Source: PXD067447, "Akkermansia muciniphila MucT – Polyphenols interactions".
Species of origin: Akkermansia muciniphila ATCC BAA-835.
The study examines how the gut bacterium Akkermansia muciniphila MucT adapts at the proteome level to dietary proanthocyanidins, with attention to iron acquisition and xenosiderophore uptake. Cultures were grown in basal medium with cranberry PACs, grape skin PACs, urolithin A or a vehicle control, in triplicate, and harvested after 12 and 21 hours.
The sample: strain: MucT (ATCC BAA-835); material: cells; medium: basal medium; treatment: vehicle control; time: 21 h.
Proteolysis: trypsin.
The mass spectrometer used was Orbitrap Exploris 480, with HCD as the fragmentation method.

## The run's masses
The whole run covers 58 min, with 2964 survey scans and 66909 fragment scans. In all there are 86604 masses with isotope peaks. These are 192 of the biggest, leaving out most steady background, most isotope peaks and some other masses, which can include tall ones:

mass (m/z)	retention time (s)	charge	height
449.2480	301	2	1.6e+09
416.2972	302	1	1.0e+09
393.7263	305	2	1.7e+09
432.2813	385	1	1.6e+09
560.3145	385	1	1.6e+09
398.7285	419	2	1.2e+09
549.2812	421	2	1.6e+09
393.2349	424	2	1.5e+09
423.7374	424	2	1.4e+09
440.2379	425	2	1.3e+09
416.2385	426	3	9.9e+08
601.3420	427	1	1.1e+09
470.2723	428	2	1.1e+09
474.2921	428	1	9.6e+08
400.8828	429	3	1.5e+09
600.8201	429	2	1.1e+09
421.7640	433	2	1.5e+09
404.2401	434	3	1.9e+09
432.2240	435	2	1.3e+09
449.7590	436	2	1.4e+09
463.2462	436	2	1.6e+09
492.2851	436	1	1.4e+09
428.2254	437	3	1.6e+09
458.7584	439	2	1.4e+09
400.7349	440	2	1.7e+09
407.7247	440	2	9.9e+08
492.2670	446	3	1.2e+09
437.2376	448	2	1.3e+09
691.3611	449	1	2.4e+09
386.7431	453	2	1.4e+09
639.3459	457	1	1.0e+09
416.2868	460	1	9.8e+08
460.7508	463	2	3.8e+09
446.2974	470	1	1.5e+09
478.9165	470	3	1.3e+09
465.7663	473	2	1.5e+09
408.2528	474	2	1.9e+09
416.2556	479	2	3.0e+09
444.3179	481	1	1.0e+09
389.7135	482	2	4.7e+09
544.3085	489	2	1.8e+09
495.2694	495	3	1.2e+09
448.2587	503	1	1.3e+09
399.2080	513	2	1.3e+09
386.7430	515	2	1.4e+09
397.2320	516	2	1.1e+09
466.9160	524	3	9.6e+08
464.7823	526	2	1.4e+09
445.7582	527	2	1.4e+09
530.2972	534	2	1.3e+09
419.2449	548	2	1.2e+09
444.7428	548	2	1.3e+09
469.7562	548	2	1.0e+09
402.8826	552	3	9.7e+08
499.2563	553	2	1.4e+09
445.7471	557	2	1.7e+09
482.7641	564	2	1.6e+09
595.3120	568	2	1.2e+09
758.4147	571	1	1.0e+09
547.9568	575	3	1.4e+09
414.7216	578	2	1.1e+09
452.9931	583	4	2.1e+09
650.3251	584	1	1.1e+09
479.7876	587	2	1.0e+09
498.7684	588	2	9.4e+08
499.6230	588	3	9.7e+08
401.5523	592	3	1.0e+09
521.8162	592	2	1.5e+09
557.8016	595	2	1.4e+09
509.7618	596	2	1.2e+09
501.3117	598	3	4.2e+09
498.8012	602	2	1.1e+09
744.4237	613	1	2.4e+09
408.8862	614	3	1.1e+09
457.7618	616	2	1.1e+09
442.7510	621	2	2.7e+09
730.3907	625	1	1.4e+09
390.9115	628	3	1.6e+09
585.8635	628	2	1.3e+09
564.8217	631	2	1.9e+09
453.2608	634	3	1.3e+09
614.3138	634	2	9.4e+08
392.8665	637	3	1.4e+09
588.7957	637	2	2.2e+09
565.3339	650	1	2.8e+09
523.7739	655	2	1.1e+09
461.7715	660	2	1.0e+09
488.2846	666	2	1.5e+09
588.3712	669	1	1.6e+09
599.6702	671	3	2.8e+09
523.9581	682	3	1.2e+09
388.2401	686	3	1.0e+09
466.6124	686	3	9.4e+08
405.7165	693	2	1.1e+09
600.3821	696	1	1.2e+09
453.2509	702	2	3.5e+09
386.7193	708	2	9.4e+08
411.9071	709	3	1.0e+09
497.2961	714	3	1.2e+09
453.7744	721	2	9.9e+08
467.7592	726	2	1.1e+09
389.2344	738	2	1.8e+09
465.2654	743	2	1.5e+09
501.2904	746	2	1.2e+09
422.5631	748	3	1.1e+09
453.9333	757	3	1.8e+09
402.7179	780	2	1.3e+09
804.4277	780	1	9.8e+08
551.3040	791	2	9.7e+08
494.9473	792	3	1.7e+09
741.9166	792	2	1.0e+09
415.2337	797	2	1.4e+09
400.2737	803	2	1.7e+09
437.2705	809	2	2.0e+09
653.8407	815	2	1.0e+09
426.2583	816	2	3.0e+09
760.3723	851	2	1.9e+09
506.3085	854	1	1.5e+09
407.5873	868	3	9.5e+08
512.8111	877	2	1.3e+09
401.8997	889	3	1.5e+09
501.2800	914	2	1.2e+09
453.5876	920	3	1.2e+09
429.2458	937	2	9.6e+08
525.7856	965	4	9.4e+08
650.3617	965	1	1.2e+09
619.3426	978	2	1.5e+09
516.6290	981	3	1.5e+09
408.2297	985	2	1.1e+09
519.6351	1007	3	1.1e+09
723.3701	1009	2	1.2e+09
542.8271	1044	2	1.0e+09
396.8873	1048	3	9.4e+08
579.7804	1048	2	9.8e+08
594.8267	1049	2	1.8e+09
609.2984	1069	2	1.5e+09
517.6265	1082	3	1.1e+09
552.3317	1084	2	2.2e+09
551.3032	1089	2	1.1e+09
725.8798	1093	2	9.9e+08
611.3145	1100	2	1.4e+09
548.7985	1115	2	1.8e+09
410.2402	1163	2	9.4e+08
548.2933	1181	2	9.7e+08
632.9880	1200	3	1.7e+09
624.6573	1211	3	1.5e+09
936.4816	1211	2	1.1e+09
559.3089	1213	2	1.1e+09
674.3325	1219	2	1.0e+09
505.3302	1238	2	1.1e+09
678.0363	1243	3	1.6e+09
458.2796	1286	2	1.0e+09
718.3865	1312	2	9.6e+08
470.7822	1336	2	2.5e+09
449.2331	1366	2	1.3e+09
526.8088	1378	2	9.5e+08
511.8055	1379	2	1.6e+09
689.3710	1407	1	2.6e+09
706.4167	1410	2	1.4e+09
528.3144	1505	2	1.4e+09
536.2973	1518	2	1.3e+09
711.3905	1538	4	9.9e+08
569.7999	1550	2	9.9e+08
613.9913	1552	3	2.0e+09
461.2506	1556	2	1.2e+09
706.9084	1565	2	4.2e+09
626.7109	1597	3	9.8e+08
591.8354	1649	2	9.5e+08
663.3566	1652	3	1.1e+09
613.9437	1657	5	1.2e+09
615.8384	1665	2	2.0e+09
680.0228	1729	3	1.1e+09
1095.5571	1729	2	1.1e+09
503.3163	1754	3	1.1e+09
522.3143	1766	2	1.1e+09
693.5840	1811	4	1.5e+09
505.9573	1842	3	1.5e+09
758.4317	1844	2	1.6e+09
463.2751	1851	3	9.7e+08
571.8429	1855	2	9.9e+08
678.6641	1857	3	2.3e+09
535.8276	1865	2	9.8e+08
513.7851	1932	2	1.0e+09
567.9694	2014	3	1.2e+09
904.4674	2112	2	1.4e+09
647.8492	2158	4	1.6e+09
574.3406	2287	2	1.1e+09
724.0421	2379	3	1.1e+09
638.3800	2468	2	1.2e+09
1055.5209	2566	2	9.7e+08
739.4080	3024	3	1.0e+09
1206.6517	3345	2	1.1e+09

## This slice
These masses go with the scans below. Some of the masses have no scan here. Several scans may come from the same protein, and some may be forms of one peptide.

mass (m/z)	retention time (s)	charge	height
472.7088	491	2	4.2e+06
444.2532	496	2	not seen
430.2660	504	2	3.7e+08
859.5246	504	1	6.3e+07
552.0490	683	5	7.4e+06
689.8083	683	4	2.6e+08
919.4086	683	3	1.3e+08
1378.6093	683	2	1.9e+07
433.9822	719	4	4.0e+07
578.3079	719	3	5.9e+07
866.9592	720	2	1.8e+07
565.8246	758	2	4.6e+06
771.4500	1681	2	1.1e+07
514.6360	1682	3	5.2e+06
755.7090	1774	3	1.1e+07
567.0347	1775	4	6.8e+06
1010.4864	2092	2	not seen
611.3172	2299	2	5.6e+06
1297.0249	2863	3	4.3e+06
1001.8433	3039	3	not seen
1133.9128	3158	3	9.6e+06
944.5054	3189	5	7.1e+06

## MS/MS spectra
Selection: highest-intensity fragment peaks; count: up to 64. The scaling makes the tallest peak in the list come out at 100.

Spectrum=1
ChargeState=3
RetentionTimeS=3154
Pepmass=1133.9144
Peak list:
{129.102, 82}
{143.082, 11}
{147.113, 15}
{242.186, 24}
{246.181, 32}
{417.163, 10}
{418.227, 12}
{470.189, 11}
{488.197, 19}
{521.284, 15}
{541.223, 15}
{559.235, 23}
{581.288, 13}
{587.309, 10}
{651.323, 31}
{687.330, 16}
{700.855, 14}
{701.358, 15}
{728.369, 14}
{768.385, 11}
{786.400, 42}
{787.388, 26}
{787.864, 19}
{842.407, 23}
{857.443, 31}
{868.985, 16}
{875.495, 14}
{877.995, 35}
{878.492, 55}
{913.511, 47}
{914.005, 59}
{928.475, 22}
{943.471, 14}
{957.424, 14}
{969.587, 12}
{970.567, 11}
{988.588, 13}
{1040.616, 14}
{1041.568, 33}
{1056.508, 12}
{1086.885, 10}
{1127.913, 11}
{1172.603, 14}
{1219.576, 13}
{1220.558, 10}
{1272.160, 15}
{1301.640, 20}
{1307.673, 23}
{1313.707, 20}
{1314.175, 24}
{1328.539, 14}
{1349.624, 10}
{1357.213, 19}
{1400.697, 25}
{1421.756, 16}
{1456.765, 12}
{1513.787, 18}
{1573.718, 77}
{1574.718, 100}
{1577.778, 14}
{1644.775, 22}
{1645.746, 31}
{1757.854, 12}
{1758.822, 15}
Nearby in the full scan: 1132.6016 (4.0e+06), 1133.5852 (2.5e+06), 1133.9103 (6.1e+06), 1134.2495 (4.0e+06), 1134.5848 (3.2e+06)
First choice: unassigned

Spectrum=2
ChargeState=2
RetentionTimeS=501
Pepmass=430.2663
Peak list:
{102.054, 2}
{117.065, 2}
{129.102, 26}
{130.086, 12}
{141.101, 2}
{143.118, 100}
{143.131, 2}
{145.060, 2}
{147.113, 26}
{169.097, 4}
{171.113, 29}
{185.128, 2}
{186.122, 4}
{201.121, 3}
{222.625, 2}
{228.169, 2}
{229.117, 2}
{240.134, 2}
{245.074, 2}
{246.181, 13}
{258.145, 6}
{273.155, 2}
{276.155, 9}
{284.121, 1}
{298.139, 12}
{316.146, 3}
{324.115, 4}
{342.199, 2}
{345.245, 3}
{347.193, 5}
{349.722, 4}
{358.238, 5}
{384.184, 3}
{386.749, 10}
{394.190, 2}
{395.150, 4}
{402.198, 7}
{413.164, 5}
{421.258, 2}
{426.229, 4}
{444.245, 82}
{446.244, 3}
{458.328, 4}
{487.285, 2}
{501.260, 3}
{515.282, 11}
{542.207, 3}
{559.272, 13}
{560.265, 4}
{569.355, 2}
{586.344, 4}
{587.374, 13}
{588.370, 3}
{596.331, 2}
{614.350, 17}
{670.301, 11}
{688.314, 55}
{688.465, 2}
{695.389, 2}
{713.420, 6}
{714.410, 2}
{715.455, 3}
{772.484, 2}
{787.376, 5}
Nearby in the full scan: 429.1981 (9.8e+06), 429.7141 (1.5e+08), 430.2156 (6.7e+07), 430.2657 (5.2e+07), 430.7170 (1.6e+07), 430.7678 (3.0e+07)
First choice: SGKEIVVK (almost certain)
From: Large ribosomal subunit protein bL32 (rpmF, B2UMG0)
Interpreted peaks:
102.054: immonium E
117.065: a2+
129.102: y1-H2O+
130.086: y1-NH3+
145.060: b2+
147.113: y1+
228.169: y2-H2O+
246.181: y2+
258.145: b5++
273.155: b3+
342.199: int(EIV)
345.245: y3+
349.722: y6-NH3++
358.238: y6++
384.184: b4-H2O+
386.749: y7++
402.198: b4+
421.258: prec-H2O++
458.328: y4+
487.285: a5+
515.282: b5+
587.374: y5+
596.331: b6-H2O+
614.350: b6+
713.420: b7+
772.484: y7+
Likely interfering peptide: AVEDPAEK (2+, m/z 429.71): b2+ 171.113, y2+ 276.155, y3+ 347.193, y4+ 444.245, y5+ 559.272, y6+ 688.314, y7+ 787.376

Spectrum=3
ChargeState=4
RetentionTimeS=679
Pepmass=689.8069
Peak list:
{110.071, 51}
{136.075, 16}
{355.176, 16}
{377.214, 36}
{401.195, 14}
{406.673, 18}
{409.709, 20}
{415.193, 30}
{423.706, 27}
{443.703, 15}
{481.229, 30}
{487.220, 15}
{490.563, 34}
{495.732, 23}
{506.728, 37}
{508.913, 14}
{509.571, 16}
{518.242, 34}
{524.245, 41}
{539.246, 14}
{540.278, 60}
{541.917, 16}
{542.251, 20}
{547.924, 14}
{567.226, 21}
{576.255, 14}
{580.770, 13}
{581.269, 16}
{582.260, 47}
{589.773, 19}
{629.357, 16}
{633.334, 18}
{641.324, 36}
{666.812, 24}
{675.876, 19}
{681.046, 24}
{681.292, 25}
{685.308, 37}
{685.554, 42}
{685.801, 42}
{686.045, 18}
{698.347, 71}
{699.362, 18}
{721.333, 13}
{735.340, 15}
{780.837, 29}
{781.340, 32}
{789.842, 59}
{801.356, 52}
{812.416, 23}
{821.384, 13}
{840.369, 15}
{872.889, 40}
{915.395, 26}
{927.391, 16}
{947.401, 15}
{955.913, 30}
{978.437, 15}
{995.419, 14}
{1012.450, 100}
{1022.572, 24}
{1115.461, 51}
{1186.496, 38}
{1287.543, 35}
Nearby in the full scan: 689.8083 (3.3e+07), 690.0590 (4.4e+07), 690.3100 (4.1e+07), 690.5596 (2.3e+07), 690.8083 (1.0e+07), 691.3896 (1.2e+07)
First choice: LRKCQNCGSSTPGHTACPNCGTYTTR (almost certain)
From: Large ribosomal subunit protein bL32 (rpmF, B2UMG0)
Interpreted peaks:
110.071: immonium H
136.075: immonium Y
377.214: y3+
415.193: b7-NH3++
423.706: b7++
443.703: b8-NH3++
487.220: b9-NH3++
490.563: b14+++
495.732: b9++
506.728: y9++
524.245: b15+++
539.246: b10++
540.278: y4+
547.924: b16+++
580.770: b11-H2O++
581.269: b11-H2O++ iso1
582.260: b17+++
589.773: b11++
629.357: b5+
641.324: y5+
666.812: b13++
685.308: prec-H2O++++
685.554: prec-NH3++++
685.801: prec-NH3++++ iso1
698.347: y6+
735.340: b14++
780.837: y15-H2O++
781.340: y15-H2O++ iso1
789.842: y15++
801.356: y7+
821.384: b16++
840.369: y16++
872.889: b17++
915.395: y8+
927.391: y18++
947.401: y19-NH3++
955.913: y19++
978.437: b19++
995.419: y9-NH3+
1012.450: y9+
1115.461: y10+
1186.496: y11+
1287.543: y12+

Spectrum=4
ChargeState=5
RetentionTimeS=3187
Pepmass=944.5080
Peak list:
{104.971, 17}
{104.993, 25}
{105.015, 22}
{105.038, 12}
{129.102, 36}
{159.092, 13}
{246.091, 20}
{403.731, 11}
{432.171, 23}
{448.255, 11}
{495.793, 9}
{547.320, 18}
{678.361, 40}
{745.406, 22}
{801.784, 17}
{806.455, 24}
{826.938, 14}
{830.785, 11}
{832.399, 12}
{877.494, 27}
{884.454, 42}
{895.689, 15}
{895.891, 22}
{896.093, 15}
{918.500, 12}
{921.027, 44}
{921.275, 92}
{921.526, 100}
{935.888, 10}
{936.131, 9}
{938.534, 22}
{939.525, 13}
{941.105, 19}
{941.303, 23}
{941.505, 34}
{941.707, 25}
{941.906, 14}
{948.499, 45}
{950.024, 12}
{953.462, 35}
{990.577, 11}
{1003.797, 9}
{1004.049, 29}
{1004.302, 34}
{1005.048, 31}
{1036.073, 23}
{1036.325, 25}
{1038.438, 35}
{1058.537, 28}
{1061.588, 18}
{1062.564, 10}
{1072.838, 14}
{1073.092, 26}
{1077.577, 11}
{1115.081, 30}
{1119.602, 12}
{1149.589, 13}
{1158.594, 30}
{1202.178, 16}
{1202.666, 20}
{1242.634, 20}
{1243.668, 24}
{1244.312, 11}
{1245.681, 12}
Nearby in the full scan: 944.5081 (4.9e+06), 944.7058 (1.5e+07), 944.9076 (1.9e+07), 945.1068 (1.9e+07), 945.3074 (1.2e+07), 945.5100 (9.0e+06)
First choice: none found

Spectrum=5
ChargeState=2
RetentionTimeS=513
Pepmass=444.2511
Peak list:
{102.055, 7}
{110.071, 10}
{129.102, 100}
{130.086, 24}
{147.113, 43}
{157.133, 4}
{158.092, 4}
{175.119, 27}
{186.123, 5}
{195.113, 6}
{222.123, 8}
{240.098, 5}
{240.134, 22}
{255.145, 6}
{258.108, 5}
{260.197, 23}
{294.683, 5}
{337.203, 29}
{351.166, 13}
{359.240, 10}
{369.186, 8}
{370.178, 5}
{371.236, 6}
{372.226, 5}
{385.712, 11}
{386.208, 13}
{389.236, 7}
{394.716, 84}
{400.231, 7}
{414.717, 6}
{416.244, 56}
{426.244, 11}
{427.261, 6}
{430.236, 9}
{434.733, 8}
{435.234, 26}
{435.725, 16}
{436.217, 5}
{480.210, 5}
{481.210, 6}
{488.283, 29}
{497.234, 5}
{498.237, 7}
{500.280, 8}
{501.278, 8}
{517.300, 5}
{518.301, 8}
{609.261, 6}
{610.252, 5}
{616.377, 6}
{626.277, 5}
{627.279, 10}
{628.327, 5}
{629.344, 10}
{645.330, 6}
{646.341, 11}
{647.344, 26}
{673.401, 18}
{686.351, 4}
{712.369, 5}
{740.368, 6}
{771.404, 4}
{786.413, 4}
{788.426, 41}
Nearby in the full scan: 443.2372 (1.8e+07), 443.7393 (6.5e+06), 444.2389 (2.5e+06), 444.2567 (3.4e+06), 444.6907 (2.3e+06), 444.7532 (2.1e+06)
First choice: KAEAEAIR (highly likely)
From: a variant or close relative of Band 7 protein (Amuc_0578, B2UPD8)
Interpreted peaks:
102.055: immonium E
158.092: y1-NH3+
175.119: y1+
359.240: y3+
488.283: y4+

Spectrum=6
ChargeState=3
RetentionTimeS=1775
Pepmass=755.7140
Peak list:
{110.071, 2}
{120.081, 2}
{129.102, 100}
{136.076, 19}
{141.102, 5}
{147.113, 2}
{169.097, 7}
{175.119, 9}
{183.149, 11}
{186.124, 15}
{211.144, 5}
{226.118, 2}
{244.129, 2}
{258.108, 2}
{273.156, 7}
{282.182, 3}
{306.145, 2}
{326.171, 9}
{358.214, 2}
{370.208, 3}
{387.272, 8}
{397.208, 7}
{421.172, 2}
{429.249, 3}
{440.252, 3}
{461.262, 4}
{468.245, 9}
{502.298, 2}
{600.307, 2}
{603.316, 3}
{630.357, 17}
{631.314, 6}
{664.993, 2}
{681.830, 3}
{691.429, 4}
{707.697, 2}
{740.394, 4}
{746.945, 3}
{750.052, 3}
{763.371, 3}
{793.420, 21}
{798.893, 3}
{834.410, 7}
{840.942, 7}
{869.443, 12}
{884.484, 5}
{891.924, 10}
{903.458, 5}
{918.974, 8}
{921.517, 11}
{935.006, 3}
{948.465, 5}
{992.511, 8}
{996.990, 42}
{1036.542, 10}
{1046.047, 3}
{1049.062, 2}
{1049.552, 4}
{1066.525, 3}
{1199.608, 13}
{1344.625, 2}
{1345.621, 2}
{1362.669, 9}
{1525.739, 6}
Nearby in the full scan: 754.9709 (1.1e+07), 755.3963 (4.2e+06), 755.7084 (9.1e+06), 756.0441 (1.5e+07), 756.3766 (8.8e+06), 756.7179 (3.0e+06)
First choice: SGKPIDAAYYYDKYGADIVR (almost certain)
From: Isoleucine--tRNA ligase (ileS, B2UM84)
Interpreted peaks:
136.076: immonium Y
175.119: y1+
183.149: int(PI-CO)
186.124: int(GK)
211.144: int(PI)
244.129: int(DK)
258.108: int(DAA)
273.156: b3+
306.145: int(AAY)
326.171: int(PID)
370.208: b4+
387.272: y3+
397.208: int(PIDA)
421.172: int(DAAY)
461.262: y8++
468.245: int(PIDAA)
502.298: y4+
600.307: y10++
630.357: y6+
631.314: int(PIDAAY)
664.993: y17+++
707.697: y18+++
740.394: b8+
763.371: y12++
793.420: y7+
798.893: y13++
834.410: y14++
891.924: y15++
903.458: b9+
921.517: y8+
948.465: y16++
996.990: y17++
1036.542: y9+
1066.525: b10+
1199.608: y10+
1362.669: y11+
1525.739: y12+

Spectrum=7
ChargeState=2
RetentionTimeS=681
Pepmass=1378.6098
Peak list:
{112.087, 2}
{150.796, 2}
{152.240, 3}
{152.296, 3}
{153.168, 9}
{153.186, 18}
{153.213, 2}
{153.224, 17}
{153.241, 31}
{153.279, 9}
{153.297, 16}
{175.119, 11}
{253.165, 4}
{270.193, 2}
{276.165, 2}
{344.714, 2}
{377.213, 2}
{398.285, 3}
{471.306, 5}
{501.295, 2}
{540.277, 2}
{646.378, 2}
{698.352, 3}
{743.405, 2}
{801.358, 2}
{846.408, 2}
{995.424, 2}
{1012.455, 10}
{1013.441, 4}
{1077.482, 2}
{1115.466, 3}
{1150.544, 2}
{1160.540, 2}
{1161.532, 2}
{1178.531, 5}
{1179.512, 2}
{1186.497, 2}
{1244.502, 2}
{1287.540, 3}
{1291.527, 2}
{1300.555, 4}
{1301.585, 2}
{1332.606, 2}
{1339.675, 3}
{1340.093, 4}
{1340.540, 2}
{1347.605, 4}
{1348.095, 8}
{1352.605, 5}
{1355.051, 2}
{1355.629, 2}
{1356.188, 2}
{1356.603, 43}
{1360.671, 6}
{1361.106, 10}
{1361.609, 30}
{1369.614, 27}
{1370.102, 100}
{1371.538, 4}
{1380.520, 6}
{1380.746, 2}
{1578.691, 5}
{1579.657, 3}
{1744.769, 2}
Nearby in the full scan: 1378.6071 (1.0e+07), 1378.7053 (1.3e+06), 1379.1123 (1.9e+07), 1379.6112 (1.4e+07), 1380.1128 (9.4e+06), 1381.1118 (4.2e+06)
Same neutral mass as scan 3, in a different charge state and at about the same time. Shared peaks include that scan's y3+, y4+, y6+, y7+, y9+, y10+, y11+ and y12+.
First choice: LRKCQNCGSSTPGHTACPNCGTYTTR (almost certain)
From: Large ribosomal subunit protein bL32 (rpmF, B2UMG0)
Interpreted peaks:
112.087: immonium R-NH3
175.119: y1+
253.165: b2-NH3+
270.193: b2+
276.165: y2+
377.213: y3+
398.285: b3+
501.295: b4+
540.277: y4+
698.352: y6+
743.405: b6+
801.358: y7+
846.408: b7+
995.424: y9-NH3+
1012.455: y9+
1077.482: b10+
1115.466: y10+
1150.544: a11+
1160.540: b11-H2O+
1161.532: b11-NH3+
1178.531: b11+
1186.497: y11+
1287.540: y12+
1332.606: b13+
1369.614: prec-H2O++
1370.102: prec-NH3++
1578.691: y15+
1744.769: b17+

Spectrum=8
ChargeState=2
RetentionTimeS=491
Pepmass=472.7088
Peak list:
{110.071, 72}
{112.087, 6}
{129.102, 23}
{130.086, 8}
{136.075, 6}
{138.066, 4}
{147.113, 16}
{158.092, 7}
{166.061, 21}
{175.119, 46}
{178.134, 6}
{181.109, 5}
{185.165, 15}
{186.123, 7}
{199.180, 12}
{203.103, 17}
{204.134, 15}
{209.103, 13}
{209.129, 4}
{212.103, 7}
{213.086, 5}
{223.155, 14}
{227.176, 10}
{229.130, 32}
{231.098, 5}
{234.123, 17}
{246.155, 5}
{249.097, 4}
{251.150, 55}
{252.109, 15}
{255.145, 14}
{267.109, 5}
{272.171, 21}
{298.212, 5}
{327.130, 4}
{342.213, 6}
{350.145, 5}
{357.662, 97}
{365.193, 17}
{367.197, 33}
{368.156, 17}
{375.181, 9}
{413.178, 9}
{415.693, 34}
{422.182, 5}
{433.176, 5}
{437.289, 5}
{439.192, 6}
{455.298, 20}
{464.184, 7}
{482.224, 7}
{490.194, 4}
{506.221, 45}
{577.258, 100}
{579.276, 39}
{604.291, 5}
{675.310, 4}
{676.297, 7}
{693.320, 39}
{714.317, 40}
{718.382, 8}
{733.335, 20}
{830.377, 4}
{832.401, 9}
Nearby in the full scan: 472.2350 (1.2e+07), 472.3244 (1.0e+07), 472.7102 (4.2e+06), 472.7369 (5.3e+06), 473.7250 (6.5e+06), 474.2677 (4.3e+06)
First choice: TEHAMCPR (almost certain)
From: Isoleucine--tRNA ligase (ileS, B2UM84)
Interpreted peaks:
110.071: immonium H
112.087: immonium R-NH3
158.092: y1-NH3+
175.119: y1+
181.109: int(HA-CO)
203.103: a2+
209.103: int(HA)
213.086: b2-H2O+
231.098: b2+
249.097: int(EH-H2O)
255.145: y2-NH3+
267.109: int(EH)
272.171: y2+
350.145: b3-H2O+
357.662: y6++
368.156: b3+
375.181: y3+
413.178: y7-H2O++
422.182: y7++
439.192: b4+
506.221: y4+
577.258: y5+
714.317: y6+
Likely interfering peptide: LHNPDYGK (2+, m/z 472.24): y1+ 147.113, y2+ 204.134, b2+ 251.150, b3+ 365.193, y3+ 367.197, y4+ 482.224, y5+ 579.276, y6+ 693.320, y7+ 830.377

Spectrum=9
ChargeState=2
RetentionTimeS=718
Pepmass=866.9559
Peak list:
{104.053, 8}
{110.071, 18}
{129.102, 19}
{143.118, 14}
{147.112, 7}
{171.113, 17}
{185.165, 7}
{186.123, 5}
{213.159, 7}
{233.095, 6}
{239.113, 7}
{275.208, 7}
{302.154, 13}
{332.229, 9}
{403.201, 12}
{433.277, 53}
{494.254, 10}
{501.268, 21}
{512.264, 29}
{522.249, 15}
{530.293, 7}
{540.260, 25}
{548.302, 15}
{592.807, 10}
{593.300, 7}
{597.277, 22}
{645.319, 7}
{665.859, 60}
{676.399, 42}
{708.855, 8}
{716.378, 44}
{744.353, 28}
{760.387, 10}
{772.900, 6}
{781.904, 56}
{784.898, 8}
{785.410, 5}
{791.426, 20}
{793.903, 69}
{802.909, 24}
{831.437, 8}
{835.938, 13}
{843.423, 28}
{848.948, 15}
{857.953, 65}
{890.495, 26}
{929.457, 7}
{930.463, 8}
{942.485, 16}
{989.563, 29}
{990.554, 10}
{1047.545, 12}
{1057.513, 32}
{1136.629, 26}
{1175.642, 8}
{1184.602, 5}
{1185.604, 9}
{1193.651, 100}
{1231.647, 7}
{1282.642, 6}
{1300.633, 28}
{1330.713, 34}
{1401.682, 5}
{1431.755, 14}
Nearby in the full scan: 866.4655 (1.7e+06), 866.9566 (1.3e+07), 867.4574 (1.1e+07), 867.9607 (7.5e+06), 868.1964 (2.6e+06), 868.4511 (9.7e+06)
First choice: AVMTHGFVVDKDTGKK (almost certain)
From: Isoleucine--tRNA ligase (ileS, B2UM84)
Interpreted peaks:
104.053: immonium M
110.071: immonium H
129.102: y1-H2O+
143.118: a2+
147.112: y1+
171.113: b2+
186.123: int(GK)
233.095: int(MT)
239.113: int(TH)
275.208: y2+
302.154: b3+
332.229: y3+
403.201: b4+
433.277: y4+
512.264: a5+
522.249: b5-H2O+
530.293: y5-H2O+
540.260: b5+
548.302: y5+
597.277: b6+
665.859: y12++
676.399: y6+
716.378: y13++
744.353: b7+
772.900: y14-H2O++
781.904: y14++
784.898: b15-H2O++
791.426: y7+
793.903: b15++
831.437: y15++
843.423: b8+
857.953: prec-H2O++
890.495: y8+
942.485: b9+
989.563: y9+
1057.513: b10+
1136.629: y10+
1175.642: y11-H2O+
1185.604: b11+
1193.651: y11+
1300.633: b12+
1330.713: y12+
1401.682: b13+
1431.755: y13+

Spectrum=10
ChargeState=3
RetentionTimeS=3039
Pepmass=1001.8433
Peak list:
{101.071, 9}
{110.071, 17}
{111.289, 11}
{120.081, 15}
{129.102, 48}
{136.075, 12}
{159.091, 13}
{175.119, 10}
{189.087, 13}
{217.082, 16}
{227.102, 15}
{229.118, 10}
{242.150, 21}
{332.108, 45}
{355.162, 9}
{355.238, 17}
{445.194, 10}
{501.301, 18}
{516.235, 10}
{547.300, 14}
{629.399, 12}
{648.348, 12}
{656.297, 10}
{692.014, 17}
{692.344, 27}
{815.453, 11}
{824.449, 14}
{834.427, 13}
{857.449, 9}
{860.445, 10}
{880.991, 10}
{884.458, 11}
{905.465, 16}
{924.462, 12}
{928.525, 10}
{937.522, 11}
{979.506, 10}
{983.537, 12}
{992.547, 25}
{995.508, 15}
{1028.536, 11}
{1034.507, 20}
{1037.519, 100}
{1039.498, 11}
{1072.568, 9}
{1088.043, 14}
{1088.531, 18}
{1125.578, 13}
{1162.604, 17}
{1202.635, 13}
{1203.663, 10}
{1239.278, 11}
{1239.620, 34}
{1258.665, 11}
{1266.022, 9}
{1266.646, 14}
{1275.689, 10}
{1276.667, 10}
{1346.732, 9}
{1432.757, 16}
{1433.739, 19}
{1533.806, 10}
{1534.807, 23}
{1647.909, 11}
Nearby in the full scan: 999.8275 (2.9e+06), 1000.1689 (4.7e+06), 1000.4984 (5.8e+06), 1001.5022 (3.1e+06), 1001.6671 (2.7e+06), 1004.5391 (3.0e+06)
First choice: none found

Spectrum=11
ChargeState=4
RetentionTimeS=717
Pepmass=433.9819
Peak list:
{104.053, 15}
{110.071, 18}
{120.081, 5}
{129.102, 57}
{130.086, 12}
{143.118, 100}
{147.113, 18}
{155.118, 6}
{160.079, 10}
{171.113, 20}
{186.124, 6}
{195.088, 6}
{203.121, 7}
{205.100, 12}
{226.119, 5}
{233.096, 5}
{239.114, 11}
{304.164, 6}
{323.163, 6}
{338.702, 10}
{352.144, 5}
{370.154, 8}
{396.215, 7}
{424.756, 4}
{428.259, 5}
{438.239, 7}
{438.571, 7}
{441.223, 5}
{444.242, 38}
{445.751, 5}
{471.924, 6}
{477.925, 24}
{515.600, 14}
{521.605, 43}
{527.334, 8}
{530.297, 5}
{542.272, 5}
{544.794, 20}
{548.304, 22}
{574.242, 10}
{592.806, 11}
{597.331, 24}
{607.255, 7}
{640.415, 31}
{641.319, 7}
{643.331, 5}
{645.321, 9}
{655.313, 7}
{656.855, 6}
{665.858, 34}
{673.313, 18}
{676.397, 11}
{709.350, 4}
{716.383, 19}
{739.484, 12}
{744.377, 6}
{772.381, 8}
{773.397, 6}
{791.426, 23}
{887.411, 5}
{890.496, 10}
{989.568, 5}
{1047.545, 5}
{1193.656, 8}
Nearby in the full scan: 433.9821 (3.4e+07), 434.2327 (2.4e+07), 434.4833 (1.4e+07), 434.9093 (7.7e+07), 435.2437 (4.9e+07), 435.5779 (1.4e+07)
The same neutral mass as scan 9, at another charge and at about the same time. Recurring here: that scan's y5+, y6+, y7+, y8+, y9+, y11+, y12++ and y13++.
First choice: AVMTHGFVVDKDTGKK (almost certain)
From: Isoleucine--tRNA ligase (ileS, B2UM84)
Interpreted peaks:
104.053: immonium M
110.071: immonium H
120.081: immonium F
129.102: y1-H2O+
130.086: y1-NH3+
143.118: a2+
147.113: y1+
171.113: b2+
186.124: int(GK)
195.088: int(HG)
205.100: int(MT-CO)
233.096: int(MT)
239.114: int(TH)
304.164: int(GFV)
338.702: y6++
352.144: int(MTH-H2O)
370.154: int(MTH)
396.215: y7++
441.223: int(HGFV)
444.242: y12+++
445.751: y8++
477.925: y13+++
521.605: y14+++
530.297: y5-H2O+
548.304: y5+
597.331: y11++
656.855: y12-H2O++
665.858: y12++
676.397: y6+
716.383: y13++
773.397: y14-NH3++
791.426: y7+
890.496: y8+
989.568: y9+
1193.656: y11+
Likely interfering peptide: KVIVVPGR (2+, m/z 434.29): y4+ 428.259, y5+ 527.334, y6+ 640.415, y7+ 739.484

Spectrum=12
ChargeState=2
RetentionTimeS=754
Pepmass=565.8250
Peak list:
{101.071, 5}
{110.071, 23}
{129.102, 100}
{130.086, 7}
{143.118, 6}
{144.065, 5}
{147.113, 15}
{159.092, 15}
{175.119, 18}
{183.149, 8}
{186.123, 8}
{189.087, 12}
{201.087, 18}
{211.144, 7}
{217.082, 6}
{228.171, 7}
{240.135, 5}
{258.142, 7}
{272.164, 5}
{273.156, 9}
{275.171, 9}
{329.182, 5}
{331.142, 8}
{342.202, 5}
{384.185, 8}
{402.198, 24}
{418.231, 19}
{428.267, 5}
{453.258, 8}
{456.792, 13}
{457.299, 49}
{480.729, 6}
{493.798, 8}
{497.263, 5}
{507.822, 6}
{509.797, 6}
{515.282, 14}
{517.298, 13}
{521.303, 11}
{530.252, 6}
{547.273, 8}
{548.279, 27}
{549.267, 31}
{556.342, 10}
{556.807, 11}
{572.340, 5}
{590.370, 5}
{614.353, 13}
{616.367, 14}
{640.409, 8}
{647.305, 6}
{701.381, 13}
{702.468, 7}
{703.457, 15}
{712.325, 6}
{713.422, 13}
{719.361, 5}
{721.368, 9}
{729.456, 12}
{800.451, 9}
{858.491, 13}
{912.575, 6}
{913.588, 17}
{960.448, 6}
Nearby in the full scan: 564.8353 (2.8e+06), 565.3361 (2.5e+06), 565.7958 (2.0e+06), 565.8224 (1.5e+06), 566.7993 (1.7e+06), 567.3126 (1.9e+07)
Relative to scan 2, this peptide measures about 271.12 Da heavier. Shared peaks include scan 2's b3+, b4+, b5+, b5++, b6+ and b7+. Shifted by that mass: scan 2's y1+ to 418.231 (y4+ here), y2+ to 517.298 (y5+ here), y3+ to 616.367 (y6+ here), y4+ to 729.456 (y7+ here), y5+ to 858.491 (y8+ here).
First choice: SGKEIVVKAEA (almost certain)
From: Large ribosomal subunit protein bL32 (rpmF, B2UMG0)
Interpreted peaks:
201.087: y2-H2O+
258.142: b5++
273.156: b3+
329.182: int(KAE)
342.202: int(EIV)
384.185: b4-H2O+
402.198: b4+
418.231: y4+
493.798: y9++
497.263: b5-H2O+
515.282: b5+
517.298: y5+
521.303: b10++
614.353: b6+
616.367: y6+
713.422: b7+
729.456: y7+
858.491: y8+

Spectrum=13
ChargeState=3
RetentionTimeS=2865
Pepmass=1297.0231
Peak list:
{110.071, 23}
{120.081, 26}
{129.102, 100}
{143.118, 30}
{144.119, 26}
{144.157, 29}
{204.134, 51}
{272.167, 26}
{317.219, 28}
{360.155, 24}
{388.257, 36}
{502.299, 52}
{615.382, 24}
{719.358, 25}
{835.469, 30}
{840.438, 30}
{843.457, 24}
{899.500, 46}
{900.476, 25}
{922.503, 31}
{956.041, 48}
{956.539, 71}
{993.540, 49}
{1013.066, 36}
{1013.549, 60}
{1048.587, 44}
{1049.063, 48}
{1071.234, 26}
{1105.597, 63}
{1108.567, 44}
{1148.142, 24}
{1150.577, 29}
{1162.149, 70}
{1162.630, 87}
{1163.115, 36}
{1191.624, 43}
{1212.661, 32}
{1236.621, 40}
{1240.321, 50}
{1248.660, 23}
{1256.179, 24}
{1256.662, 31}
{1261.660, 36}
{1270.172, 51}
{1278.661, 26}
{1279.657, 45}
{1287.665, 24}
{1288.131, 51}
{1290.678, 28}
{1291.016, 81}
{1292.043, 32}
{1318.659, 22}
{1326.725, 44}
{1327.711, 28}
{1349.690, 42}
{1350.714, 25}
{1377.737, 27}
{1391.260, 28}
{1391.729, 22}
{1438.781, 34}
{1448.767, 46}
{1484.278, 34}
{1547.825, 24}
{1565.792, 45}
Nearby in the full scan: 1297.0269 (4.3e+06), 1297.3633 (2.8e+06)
First choice: GITEGVDVELHKVGLHLINANITDIQDASGYINALGK via the M+1 peak (highly likely)
From: Band 7 protein (Amuc_0578, B2UPD8)
Interpreted peaks:
110.071: immonium H
129.102: y1-H2O+
143.118: a2+
204.134: y2+
317.219: y3+
388.257: y4+
502.299: y5+
615.382: y6+
835.469: y8+
899.500: b17++
922.503: y9+
956.041: b18++
956.539: b18++ iso1
993.540: y10+
1013.066: b19++
1048.587: b20++
1105.597: b21++
1108.567: y11+
1150.577: b11+
1162.149: b22++
1212.661: b23++
1236.621: y12+
1256.179: y24++
1261.660: b12-NH3+
1270.172: b24++
1278.661: b12+
1279.657: b12+ iso1
1290.678: prec-H2O+++
1291.016: prec-NH3+++
1326.725: b25++
1349.690: y13+
1377.737: b13+
1547.825: b15+
1565.792: y15+

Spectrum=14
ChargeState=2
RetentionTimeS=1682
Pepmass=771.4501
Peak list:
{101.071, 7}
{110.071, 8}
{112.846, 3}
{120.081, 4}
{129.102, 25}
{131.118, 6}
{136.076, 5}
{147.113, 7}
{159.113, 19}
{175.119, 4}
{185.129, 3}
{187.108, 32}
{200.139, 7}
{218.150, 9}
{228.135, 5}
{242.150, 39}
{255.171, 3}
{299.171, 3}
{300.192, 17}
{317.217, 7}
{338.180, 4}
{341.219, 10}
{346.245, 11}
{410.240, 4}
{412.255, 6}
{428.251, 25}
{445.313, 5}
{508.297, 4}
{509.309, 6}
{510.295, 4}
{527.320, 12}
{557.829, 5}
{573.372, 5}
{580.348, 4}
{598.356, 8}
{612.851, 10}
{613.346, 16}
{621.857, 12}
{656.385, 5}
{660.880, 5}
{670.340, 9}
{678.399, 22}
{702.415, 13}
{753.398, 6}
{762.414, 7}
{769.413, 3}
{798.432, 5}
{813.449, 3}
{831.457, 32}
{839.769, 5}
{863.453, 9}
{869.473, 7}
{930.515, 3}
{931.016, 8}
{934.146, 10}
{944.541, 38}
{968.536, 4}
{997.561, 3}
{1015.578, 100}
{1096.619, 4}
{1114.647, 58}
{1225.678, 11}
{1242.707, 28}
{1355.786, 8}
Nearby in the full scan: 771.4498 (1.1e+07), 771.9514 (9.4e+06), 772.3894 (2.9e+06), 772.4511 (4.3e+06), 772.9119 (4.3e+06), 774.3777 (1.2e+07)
First choice: SVIQVAIEEQVKAK (almost certain)
From: Isoleucine--tRNA ligase (ileS, B2UM84)
Interpreted peaks:
101.071: immonium Q
129.102: y1-H2O+
147.113: y1+
159.113: a2+
185.129: int(AI)
187.108: b2+
200.139: y2-H2O+
218.150: y2+
228.135: int(QV)
242.150: int(IQ)
299.171: int(QVA)
300.192: b3+
341.219: int(VIQ)
346.245: y3+
410.240: b4-H2O+
412.255: int(IQVA)
428.251: b4+
445.313: y4+
508.297: y9++
509.309: b5-H2O+
510.295: b5-NH3+
527.320: b5+
557.829: y10++
573.372: y5+
580.348: b6-H2O+
598.356: b6+
612.851: y11-H2O++
613.346: y11-NH3++
621.857: y11++
678.399: y12++
702.415: y6+
813.449: y7-H2O+
831.457: y7+
944.541: y8+
997.561: y9-H2O+
1015.578: y9+
1114.647: y10+
1225.678: y11-NH3+
1242.707: y11+
1355.786: y12+

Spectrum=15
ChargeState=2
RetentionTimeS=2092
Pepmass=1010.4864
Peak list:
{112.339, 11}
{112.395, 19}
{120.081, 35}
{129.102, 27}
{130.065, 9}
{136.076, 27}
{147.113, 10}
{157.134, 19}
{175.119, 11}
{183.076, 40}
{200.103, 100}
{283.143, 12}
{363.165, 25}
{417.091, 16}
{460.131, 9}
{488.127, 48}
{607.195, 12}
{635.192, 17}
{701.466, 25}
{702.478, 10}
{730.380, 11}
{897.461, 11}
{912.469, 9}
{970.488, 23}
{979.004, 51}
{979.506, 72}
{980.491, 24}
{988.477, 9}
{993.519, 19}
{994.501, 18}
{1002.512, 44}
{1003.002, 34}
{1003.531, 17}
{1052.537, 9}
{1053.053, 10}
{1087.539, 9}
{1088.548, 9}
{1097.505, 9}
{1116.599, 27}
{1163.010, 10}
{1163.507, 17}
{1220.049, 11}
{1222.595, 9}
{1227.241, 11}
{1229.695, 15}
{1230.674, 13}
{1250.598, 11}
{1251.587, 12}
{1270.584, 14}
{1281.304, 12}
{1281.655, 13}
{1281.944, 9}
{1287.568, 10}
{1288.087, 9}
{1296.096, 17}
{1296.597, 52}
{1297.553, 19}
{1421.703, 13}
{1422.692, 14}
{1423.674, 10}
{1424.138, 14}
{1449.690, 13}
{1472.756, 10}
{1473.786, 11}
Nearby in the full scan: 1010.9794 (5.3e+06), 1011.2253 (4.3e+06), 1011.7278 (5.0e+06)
First choice: not identified

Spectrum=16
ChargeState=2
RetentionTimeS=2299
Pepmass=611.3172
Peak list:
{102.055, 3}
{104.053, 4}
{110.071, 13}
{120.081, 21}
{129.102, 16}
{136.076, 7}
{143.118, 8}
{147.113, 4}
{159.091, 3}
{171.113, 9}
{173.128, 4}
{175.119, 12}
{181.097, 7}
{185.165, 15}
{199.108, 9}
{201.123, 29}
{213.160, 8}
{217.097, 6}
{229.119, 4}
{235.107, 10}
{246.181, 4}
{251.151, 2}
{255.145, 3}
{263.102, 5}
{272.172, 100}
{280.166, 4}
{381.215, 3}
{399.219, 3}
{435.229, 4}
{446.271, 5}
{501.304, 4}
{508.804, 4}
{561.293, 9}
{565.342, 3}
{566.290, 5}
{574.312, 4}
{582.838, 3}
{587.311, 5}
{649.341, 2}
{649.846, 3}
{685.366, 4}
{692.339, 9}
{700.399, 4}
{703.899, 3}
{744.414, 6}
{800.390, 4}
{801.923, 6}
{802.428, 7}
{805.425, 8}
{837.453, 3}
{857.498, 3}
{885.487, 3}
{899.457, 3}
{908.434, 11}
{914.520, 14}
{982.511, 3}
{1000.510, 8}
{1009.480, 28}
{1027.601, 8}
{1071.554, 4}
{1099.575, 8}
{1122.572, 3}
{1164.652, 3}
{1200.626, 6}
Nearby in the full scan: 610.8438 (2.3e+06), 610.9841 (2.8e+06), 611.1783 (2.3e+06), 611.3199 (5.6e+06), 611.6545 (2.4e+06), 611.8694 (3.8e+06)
First choice: VLTCLMDALSR (highly likely)
From: Glycosyl transferase group 1 (Amuc_2084, B2UPC2)
Interpreted peaks:
104.053: immonium M
175.119: y1+
185.165: a2+
213.160: b2+
446.271: y4+
561.293: y5+
692.339: y6+
805.425: y7+
908.434: y8+
1009.480: y9+
1122.572: y10+
Likely interfering peptide: FDPTVTVSFHLTVDPR (3+, m/z 610.99): b2+ 263.102, y2+ 272.172, y5+ 587.311, y6+ 700.399, y7+ 837.453, y9+ 1071.554

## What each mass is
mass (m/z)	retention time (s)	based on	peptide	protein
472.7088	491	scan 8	TEHAMCPR	ileS
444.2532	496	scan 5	KAEAEAIR	a variant or close relative of Band 7 protein (B2UPD8)
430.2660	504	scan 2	SGKEIVVK	rpmF
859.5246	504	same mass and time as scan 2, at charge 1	SGKEIVVK	rpmF
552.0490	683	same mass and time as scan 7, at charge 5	LRKCQNCGSSTPGHTACPNCGTYTTR	rpmF
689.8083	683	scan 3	LRKCQNCGSSTPGHTACPNCGTYTTR	rpmF
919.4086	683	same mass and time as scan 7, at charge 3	LRKCQNCGSSTPGHTACPNCGTYTTR	rpmF
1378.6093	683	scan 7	LRKCQNCGSSTPGHTACPNCGTYTTR	rpmF
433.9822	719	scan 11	AVMTHGFVVDKDTGKK	ileS
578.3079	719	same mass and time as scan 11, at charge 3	AVMTHGFVVDKDTGKK	ileS
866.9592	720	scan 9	AVMTHGFVVDKDTGKK	ileS
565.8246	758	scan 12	SGKEIVVKAEA	rpmF
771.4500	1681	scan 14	SVIQVAIEEQVKAK	ileS
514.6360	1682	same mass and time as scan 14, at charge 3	SVIQVAIEEQVKAK	ileS
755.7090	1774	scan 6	SGKPIDAAYYYDKYGADIVR	ileS
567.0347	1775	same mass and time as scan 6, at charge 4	SGKPIDAAYYYDKYGADIVR	ileS
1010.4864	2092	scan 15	unknown	-
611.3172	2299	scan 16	VLTCLMDALSR	Glycosyl transferase group 1 (B2UPC2)
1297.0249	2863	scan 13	GITEGVDVELHKVGLHLINANITDIQDASGYINALGK via the M+1 peak	Band 7 protein (B2UPD8)
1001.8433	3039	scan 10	unknown	-
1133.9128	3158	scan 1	unknown	-
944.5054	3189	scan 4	unknown	-

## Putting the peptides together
- Scans 2, 3, 7 and 12: 3 peptides of Large ribosomal subunit protein bL32 (rpmF, B2UMG0). These scans cover residues 27-63 of its 63 residues.
- Scans 5 and 13: 2 peptides of Band 7 protein (Amuc_0578, B2UPD8) or of its close relatives.
- Scans 6, 8, 9, 11 and 14: 4 peptides of Isoleucine--tRNA ligase (ileS, B2UM84). These scans cover residues 582-597, 605-624, 811-824 and 880-887 of its 909 residues.